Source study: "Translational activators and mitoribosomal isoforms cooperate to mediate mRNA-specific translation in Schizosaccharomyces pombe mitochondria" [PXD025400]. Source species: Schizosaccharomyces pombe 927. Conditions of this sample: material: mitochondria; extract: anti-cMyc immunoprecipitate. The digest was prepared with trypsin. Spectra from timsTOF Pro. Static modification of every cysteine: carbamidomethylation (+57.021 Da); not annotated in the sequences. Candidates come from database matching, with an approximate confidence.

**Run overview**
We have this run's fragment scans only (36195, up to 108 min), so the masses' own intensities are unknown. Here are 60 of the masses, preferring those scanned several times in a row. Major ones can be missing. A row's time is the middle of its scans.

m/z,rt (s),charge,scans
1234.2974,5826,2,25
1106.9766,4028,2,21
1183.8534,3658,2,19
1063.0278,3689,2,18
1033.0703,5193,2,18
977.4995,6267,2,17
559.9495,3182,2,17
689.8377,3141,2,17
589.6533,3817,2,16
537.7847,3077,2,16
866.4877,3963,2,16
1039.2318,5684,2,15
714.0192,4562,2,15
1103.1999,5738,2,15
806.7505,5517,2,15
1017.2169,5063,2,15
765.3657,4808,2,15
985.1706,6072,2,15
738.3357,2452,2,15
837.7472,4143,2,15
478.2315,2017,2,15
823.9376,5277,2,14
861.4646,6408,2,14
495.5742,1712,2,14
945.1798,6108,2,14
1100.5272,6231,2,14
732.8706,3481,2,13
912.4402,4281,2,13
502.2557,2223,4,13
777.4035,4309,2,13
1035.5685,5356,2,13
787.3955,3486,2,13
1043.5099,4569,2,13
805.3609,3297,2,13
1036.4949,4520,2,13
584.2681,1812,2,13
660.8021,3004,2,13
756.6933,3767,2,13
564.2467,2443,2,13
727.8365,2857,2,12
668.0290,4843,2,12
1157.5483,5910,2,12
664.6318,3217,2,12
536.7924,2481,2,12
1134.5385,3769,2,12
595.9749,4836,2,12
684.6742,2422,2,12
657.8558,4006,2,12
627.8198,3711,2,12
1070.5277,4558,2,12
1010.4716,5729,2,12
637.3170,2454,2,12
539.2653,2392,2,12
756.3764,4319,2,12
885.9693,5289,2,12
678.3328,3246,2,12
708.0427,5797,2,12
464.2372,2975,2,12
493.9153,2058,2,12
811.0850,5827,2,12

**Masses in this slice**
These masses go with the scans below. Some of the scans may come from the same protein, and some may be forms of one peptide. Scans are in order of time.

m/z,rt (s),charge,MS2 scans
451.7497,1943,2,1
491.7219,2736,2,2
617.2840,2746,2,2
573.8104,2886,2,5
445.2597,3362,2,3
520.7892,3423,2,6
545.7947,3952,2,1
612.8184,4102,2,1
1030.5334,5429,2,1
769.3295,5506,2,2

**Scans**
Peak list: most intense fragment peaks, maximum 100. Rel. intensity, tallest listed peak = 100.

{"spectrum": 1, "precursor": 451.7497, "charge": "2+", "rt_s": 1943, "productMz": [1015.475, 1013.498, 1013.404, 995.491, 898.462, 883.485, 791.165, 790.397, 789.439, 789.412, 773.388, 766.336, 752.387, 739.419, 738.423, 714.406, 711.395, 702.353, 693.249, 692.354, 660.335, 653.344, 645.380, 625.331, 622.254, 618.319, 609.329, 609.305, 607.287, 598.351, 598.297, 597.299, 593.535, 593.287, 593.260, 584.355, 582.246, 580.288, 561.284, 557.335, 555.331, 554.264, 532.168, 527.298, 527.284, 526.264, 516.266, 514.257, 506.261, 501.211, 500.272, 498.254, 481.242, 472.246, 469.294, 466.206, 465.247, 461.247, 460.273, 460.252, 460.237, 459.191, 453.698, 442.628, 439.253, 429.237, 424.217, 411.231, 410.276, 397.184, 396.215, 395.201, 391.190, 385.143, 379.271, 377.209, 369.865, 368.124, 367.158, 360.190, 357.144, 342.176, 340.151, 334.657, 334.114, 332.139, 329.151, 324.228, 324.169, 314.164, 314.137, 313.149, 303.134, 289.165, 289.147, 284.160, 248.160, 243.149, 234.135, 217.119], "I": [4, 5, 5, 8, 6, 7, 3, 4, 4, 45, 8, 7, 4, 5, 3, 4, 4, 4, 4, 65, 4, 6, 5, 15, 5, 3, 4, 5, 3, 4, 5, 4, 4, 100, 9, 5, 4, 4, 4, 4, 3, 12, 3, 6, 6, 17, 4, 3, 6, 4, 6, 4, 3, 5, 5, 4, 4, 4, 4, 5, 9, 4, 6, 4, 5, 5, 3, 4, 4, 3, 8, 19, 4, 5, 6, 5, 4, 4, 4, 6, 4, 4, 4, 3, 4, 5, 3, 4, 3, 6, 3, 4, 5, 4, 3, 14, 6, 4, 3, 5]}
Peaks accounted for: {"377.209": "y3 +TTR", "506.261": "y4 +E", "593.287": "y5 +S", "692.354": "y6 +V", "789.412": "y7 +P", "395.201": "y7^2+", "360.190": "y3-NH3", "609.329": "b6-H2O", "284.160": "int(PVS)"}
Best candidate: IPVSETTR
How sure: near certain, 99%
Source protein: Probable methionine--tRNA ligase, cytoplasmic (rar1, Q9UUF2)

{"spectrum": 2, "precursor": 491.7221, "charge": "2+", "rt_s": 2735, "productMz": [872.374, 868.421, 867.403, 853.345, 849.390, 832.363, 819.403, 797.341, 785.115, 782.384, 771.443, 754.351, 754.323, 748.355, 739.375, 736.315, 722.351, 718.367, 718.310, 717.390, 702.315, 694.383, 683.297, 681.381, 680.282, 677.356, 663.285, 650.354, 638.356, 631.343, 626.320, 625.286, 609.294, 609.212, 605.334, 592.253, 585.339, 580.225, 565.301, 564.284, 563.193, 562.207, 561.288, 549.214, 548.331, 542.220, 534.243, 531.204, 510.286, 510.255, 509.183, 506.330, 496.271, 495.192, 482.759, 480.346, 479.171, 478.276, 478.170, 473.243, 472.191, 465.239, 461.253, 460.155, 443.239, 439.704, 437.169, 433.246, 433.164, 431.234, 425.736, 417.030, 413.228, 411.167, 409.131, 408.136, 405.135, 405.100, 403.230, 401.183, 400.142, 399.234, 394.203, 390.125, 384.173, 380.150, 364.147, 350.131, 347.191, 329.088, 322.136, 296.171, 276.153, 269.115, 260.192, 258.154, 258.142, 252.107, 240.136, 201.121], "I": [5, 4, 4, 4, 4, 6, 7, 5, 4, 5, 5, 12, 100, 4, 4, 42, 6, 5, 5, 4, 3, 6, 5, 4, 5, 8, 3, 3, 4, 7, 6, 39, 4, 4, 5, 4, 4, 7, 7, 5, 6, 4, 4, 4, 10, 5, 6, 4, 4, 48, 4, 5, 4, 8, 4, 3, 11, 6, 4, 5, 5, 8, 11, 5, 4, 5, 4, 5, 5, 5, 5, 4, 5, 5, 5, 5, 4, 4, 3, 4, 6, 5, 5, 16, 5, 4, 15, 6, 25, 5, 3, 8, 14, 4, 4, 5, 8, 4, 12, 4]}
Peaks accounted for: {"276.153": "y2 +EK", "347.191": "y3 +A", "510.255": "y4 +Y", "625.286": "y5 +D", "754.323": "y6 +E", "867.403": "y7 +L", "258.142": "y2-H2O", "736.315": "y6-H2O", "849.390": "y7-H2O", "201.121": "a2", "350.131": "int(DYA)", "364.147": "int(YAE)", "408.136": "int(EDY)"}
Best candidate: DLEDYAEK
How sure: near certain, 99%
Source protein: Uncharacterized protein C30D11.11 (SPAC30D11.11, Q09910)

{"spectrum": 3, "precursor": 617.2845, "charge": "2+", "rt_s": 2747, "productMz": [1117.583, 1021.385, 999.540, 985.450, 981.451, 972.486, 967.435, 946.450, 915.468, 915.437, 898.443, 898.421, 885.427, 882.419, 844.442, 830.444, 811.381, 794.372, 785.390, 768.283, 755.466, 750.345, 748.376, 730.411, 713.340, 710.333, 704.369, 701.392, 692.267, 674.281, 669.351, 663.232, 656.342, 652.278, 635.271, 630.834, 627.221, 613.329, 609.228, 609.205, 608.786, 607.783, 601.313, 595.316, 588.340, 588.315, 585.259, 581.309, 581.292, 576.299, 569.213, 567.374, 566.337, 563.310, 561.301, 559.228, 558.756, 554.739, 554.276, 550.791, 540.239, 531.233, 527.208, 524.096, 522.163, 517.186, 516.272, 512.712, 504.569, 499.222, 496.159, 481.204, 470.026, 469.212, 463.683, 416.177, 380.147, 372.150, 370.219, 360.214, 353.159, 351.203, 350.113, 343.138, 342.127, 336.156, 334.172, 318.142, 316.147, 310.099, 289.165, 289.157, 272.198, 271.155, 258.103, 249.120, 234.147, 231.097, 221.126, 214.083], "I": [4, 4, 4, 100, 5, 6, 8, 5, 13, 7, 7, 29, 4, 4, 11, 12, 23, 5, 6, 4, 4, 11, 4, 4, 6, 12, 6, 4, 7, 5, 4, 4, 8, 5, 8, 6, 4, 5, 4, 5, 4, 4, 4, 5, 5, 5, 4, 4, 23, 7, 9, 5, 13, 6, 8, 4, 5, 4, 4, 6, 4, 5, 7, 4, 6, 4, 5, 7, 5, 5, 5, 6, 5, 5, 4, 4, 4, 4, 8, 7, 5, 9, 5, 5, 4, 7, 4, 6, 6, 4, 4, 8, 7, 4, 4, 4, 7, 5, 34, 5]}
Peaks accounted for: {"351.203": "y3 +GFK", "581.292": "y5 +TE", "710.333": "y6 +E", "811.381": "y7 +T", "898.421": "y8 +S", "985.450": "y9 +S", "249.120": "b2 +TF", "336.156": "b3 +S", "334.172": "y3-NH3", "794.372": "y7-NH3", "967.435": "y9-H2O", "318.142": "b3-H2O", "635.271": "b6-H2O", "221.126": "a2"}
Best candidate: TFSSTETEGFK
How sure: near certain, 99%
Source protein: Uncharacterized protein C30D11.11 (SPAC30D11.11, Q09910)

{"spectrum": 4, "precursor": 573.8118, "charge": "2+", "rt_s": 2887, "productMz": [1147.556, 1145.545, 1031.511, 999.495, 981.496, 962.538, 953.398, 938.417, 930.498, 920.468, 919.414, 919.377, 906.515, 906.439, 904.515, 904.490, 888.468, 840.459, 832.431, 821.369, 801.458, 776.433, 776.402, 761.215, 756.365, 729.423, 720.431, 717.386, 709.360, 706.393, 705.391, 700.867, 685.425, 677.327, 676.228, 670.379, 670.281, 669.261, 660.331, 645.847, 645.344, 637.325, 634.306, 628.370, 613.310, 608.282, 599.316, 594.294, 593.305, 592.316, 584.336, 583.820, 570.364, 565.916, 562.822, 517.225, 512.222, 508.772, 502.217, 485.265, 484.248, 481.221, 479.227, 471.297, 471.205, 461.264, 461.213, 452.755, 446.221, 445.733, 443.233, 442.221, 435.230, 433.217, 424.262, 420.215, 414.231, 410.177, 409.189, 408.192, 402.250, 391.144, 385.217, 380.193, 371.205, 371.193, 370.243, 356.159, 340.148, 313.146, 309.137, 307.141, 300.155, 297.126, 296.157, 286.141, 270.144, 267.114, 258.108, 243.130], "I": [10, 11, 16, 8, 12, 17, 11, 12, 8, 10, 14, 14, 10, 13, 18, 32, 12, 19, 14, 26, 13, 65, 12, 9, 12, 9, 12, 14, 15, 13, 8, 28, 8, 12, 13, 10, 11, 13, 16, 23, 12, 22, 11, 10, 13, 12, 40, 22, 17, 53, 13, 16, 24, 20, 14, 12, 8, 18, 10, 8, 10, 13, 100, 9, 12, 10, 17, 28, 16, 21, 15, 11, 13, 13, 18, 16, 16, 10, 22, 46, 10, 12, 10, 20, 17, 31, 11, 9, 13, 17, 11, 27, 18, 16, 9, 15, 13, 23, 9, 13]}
Peaks accounted for: {"307.141": "y2 +CK", "408.192": "y3 +T", "479.227": "y4 +A", "592.316": "y5 +I", "705.391": "y6 +I", "776.433": "y7 +A", "904.490": "y8 +Q", "452.755": "y8^2+", "243.130": "b2 +LE", "371.193": "b3 +Q", "442.221": "b4 +A", "461.213": "y4-H2O", "414.231": "a4"}
Best candidate: LEQAIIATCK
How sure: near certain, 99%
Source protein: Probable octanoyltransferase (SPAC4F10.05c, O36017)

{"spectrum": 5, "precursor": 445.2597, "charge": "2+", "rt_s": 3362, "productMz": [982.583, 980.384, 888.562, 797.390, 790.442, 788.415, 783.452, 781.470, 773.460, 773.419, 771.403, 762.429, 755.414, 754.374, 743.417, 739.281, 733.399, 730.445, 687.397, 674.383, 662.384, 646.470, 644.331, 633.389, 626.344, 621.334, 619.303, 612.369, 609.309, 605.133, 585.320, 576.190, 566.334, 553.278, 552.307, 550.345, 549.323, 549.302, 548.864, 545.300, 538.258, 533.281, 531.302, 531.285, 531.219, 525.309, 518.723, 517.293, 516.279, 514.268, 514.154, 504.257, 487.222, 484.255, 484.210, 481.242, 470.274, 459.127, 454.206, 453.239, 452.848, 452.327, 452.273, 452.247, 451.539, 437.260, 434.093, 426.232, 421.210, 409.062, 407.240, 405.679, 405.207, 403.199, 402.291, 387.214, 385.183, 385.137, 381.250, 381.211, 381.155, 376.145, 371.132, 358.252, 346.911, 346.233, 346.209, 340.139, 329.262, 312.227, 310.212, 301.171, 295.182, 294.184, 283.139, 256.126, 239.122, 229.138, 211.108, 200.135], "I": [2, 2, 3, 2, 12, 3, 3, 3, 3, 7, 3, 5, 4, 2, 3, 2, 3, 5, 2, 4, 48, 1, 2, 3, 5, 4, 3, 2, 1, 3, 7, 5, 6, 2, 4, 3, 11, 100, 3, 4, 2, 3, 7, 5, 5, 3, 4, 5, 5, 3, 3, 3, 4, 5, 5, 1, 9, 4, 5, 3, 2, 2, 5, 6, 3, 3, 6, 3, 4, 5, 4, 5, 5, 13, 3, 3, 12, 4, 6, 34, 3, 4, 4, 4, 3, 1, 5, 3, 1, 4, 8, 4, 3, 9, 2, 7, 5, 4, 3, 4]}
Peaks accounted for: {"294.184": "y2 +FK", "381.211": "y3 +S", "452.247": "y4 +A", "549.302": "y5 +P", "662.384": "y6 +I", "790.442": "y7 +Q", "531.285": "y5-H2O", "773.419": "y7-NH3", "387.214": "y7-NH3^2+", "211.108": "b2-NH3", "256.126": "int(PAS)"}
Best candidate: VQIPASFK
How sure: near certain, 99%
Source protein: Probable methionine--tRNA ligase, cytoplasmic (rar1, Q9UUF2)

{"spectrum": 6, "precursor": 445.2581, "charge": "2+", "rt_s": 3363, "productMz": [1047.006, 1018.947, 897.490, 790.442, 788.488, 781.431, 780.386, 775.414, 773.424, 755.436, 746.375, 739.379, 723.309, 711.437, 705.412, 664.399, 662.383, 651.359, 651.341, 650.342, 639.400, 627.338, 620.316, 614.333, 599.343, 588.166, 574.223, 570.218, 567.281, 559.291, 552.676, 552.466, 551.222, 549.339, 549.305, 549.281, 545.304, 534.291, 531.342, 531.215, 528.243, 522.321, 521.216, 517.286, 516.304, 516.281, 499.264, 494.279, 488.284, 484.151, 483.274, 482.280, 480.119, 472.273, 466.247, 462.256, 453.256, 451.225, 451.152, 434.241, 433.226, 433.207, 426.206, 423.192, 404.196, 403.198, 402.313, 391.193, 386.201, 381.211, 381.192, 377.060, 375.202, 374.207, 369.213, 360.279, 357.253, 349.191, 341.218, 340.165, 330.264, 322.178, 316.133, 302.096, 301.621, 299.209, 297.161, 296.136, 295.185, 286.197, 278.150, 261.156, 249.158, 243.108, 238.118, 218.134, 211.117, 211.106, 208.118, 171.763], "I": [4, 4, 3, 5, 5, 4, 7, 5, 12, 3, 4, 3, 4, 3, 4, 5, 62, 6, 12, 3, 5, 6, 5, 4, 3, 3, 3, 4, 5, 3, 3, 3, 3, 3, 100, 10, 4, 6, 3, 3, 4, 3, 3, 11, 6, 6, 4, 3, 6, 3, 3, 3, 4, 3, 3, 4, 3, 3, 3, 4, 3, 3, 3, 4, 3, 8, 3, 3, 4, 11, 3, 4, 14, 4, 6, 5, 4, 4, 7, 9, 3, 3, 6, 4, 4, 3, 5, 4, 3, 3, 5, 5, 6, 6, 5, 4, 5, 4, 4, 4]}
The same precursor as scan 5 and at about the same time. The peaks in common include scan 5's y3, y5, y6 and y7.
Peaks accounted for: {"381.211": "y3 +SFK", "549.305": "y5 +PA", "662.383": "y6 +I", "790.442": "y7 +Q", "341.218": "b3 +VQI", "434.241": "y4-H2O", "211.106": "b2-NH3", "369.213": "int(IPAS)", "403.198": "int(PASF)"}
Best candidate: VQIPASFK
How sure: near certain, 98%
Source protein: Probable methionine--tRNA ligase, cytoplasmic (rar1, Q9UUF2)

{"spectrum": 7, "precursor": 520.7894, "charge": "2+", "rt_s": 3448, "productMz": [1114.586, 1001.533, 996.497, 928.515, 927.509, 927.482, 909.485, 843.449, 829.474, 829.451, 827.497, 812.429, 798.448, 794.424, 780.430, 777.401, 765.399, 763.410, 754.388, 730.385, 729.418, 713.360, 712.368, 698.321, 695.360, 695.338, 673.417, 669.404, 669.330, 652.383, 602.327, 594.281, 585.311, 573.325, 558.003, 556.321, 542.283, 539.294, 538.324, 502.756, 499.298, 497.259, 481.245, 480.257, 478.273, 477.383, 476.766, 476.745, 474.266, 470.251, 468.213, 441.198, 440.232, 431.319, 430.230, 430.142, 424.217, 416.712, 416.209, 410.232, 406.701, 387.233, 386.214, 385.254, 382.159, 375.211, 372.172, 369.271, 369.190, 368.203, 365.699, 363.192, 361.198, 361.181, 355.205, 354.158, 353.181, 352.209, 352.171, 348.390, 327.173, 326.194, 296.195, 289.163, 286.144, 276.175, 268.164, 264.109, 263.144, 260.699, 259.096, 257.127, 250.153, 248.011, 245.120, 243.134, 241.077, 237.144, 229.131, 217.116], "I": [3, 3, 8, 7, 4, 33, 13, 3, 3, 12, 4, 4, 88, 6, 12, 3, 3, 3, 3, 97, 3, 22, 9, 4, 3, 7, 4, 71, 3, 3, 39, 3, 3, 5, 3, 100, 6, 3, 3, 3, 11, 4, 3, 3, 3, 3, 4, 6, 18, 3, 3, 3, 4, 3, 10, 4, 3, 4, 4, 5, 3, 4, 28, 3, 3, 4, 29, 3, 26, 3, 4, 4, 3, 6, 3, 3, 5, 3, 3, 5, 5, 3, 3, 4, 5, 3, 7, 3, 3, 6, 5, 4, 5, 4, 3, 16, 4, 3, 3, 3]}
Peaks accounted for: {"289.163": "y2 +NR", "386.214": "y3 +P", "499.298": "y4 +L", "250.153": "y4^2+", "556.321": "y5 +G", "669.404": "y6 +L", "798.448": "y7 +E", "927.482": "y8 +E", "243.134": "b2 +LE", "372.172": "b3 +E", "542.283": "b5 +LG", "368.203": "y3-H2O", "369.190": "y3-NH3", "539.294": "y5-NH3", "652.383": "y6-NH3", "780.430": "y7-H2O", "909.485": "y8-H2O", "268.164": "int(GLP)"}
Best candidate: LEELGLPNR
How sure: near certain, 99%
Source protein: Uncharacterized protein C30D11.11 (SPAC30D11.11, Q09910)

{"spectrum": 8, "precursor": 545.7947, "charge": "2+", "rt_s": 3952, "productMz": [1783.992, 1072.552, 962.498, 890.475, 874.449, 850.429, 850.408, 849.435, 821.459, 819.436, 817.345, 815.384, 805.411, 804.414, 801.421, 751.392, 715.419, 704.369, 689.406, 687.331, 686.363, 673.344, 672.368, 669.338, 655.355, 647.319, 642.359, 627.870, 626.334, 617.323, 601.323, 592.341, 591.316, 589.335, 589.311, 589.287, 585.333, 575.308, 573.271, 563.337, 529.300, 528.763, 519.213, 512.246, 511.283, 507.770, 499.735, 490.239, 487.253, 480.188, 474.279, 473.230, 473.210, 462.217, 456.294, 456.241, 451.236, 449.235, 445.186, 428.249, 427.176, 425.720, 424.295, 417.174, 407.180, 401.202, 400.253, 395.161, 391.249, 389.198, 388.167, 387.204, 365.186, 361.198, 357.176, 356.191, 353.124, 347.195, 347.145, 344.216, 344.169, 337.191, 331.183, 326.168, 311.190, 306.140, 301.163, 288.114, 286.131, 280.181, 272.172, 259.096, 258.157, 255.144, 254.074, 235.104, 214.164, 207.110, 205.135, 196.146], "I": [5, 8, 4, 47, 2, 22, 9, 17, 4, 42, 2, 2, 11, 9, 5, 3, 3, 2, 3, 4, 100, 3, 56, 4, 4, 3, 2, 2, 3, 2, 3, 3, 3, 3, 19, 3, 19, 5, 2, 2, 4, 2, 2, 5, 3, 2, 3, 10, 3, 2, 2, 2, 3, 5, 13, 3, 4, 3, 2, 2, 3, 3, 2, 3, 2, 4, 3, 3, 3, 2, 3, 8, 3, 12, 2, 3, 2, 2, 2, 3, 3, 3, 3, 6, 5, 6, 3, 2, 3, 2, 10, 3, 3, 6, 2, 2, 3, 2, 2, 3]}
Peaks accounted for: {"272.172": "y2 +PR", "456.294": "y4 +AI", "585.333": "y5 +E", "672.368": "y6 +S", "890.475": "y8 +AF", "255.144": "y2-NH3", "801.421": "b8-H2O", "401.202": "int(SEAI)"}
Best candidate: SLAFSEAIPR
How sure: near certain, 99%
Source protein: Nucleolar protein 12 (nop12, O13741)

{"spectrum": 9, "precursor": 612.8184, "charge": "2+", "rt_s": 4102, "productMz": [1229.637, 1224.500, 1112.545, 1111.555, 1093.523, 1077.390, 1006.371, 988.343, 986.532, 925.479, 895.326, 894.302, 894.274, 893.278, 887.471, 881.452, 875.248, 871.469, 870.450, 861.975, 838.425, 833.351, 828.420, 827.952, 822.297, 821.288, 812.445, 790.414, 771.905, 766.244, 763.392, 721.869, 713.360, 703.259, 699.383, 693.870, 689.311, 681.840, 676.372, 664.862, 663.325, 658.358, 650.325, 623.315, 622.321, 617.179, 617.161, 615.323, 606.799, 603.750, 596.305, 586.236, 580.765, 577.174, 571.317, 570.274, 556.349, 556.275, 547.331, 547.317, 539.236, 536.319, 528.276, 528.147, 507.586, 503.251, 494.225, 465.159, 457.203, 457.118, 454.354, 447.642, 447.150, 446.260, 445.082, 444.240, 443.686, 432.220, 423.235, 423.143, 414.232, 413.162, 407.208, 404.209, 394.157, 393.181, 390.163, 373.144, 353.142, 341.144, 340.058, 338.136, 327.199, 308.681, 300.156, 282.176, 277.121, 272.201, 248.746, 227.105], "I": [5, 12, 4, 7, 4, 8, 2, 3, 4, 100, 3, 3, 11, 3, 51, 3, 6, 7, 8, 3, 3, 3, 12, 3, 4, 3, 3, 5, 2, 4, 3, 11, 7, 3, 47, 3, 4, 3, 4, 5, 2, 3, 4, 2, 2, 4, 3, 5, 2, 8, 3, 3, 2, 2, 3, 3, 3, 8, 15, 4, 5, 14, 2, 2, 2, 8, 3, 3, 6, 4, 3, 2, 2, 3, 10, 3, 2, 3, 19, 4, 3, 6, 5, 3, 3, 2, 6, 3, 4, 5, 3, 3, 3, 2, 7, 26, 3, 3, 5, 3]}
Peaks accounted for: {"423.235": "y3 +FTR", "536.319": "y4 +L", "699.383": "y5 +Y", "828.420": "y6 +E", "925.479": "y7 +P", "556.275": "y9^2+ +GE", "300.156": "b3 +IGE", "689.311": "b6 +PEY", "1093.523": "y9-H2O", "390.163": "int(PEY)", "503.251": "int(PEYL)"}
Best candidate: IGEPEYLFTR
How sure: near certain, 99%
Source protein: Probable methionine--tRNA ligase, cytoplasmic (rar1, Q9UUF2)

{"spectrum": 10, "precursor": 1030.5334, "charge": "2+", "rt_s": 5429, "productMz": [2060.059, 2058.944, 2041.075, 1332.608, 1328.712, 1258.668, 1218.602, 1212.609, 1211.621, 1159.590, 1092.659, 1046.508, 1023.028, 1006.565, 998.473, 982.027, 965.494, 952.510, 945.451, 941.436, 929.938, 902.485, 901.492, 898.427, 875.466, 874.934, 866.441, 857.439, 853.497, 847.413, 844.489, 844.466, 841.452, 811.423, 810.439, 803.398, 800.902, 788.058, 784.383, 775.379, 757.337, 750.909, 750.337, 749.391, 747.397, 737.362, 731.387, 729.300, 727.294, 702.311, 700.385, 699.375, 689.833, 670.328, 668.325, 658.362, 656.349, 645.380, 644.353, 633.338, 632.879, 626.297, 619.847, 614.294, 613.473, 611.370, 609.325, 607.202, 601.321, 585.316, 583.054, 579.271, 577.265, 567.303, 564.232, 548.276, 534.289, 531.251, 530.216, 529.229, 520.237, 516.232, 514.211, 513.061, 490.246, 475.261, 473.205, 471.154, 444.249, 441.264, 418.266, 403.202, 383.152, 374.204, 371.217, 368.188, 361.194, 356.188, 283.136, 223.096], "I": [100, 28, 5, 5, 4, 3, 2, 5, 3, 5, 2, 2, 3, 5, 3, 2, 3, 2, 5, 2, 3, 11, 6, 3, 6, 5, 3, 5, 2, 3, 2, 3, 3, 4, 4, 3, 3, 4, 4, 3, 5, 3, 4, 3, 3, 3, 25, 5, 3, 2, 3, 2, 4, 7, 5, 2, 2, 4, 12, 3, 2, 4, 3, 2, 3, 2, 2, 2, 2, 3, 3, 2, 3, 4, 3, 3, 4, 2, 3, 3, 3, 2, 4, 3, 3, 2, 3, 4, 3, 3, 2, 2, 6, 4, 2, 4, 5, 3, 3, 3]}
Peaks accounted for: {"361.194": "y2 +WR", "644.353": "y5 +PSV", "731.387": "y6 +S", "844.466": "y7 +L", "901.492": "y8 +G", "1328.712": "y12", "800.902": "y15^2+ +GNT", "803.398": "b9", "1046.508": "b11 +QD", "1159.590": "b12 +I", "656.349": "y12-NH3^2+", "614.294": "b7-NH3", "2060.059": "parent"}
Best candidate: GVGVFGNTAQDIGLSPSVWR
How sure: very likely, 90%
Source protein: Probable methionine--tRNA ligase, cytoplasmic (rar1, Q9UUF2)

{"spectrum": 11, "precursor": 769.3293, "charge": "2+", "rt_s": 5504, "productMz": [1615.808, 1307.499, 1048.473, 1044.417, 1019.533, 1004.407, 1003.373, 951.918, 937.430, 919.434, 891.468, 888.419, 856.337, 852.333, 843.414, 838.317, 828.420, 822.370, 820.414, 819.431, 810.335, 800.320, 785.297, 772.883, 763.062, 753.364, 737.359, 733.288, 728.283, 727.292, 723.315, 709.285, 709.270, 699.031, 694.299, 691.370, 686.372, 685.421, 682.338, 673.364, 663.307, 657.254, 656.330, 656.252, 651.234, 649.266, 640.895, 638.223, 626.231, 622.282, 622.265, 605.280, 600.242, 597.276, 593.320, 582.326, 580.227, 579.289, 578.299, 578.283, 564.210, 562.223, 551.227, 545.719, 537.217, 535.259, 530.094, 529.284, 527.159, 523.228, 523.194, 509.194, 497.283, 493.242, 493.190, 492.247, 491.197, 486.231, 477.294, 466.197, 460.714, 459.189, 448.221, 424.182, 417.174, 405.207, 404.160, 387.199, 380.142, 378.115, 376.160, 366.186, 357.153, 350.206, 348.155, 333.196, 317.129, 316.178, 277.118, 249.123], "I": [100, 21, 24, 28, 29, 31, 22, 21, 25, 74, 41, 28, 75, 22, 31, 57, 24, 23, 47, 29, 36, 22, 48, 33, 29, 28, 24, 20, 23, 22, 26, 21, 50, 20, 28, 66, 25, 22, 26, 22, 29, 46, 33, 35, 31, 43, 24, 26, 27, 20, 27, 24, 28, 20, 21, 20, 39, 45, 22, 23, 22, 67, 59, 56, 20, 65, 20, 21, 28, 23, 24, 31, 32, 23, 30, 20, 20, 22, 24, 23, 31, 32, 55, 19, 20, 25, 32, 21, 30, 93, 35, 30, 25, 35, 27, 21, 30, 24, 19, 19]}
Peaks accounted for: {"448.221": "y4", "535.259": "y5 +S", "753.364": "y7 +AF", "277.118": "b2 +FE", "493.190": "b4 +TD", "656.252": "b5 +Y", "785.297": "b6 +E", "856.337": "b7 +A", "1307.499": "b11", "838.317": "b7-H2O", "249.123": "a2"}
Best candidate: FETDYEAFSCGVL
How sure: very likely, 90%
Source protein: Uncharacterized protein C30D11.11 (SPAC30D11.11, Q09910)

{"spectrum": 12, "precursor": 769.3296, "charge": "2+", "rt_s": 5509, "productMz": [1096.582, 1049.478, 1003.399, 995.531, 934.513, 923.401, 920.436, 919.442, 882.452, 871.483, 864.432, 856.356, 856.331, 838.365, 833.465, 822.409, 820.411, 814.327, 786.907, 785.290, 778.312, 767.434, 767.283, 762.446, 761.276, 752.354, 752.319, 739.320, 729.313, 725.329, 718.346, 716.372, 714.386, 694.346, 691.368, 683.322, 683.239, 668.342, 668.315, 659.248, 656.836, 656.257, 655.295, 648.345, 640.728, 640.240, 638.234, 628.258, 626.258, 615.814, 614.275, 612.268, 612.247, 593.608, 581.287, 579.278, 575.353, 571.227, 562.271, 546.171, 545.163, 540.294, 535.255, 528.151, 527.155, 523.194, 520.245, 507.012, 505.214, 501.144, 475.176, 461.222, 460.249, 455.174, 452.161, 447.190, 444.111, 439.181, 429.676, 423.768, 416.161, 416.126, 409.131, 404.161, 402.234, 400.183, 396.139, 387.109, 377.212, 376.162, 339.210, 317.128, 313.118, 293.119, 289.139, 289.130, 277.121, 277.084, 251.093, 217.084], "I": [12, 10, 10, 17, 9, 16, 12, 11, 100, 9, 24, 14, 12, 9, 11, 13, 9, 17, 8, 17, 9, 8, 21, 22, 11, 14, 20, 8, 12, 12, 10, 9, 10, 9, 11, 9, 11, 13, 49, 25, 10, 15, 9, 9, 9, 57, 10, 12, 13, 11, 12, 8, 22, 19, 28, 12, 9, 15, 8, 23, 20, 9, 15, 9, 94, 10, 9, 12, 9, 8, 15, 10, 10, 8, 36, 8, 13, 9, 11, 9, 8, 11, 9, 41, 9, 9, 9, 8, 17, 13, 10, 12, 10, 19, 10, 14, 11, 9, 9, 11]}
Same precursor as scan 11 and at about the same time. The peaks in common include that scan's b2, b5, b6, b7 and y5.
Peaks accounted for: {"535.255": "y5", "277.121": "b2 +FE", "656.257": "b5 +TDY", "785.290": "b6 +E", "856.331": "b7 +A", "1003.399": "b8 +F", "475.176": "b4-H2O", "638.234": "b5-H2O", "767.283": "b6-H2O", "628.258": "a5"}
Best candidate: FETDYEAFSCGVL
How sure: very likely, 90%
Source protein: Uncharacterized protein C30D11.11 (SPAC30D11.11, Q09910)

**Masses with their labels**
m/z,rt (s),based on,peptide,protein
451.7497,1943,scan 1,IPVSETTR,rar1
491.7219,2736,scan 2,DLEDYAEK,SPAC30D11.11
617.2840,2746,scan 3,TFSSTETEGFK,SPAC30D11.11
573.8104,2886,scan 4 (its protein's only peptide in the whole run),LEQAIIATCK,SPAC4F10.05c (rests on one peptide)
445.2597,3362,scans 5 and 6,VQIPASFK,rar1
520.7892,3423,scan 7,LEELGLPNR,SPAC30D11.11
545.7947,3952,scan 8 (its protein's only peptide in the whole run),SLAFSEAIPR,nop12 (rests on one peptide)
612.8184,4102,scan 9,IGEPEYLFTR,rar1
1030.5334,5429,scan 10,GVGVFGNTAQDIGLSPSVWR,rar1
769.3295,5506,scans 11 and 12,FETDYEAFSCGVL,SPAC30D11.11

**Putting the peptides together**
- Scans 1, 5, 6, 9 and 10: 4 peptides of Probable methionine--tRNA ligase, cytoplasmic (rar1, Q9UUF2). These scans cover residues 6-13, 191-198, 557-576 and 754-763 of its 782 residues.
- Scans 2, 3, 7, 11 and 12: 4 peptides of Uncharacterized protein C30D11.11 (SPAC30D11.11, Q09910). These scans cover residues 6-16, 59-67, 134-141 and 430-442 of its 442 residues.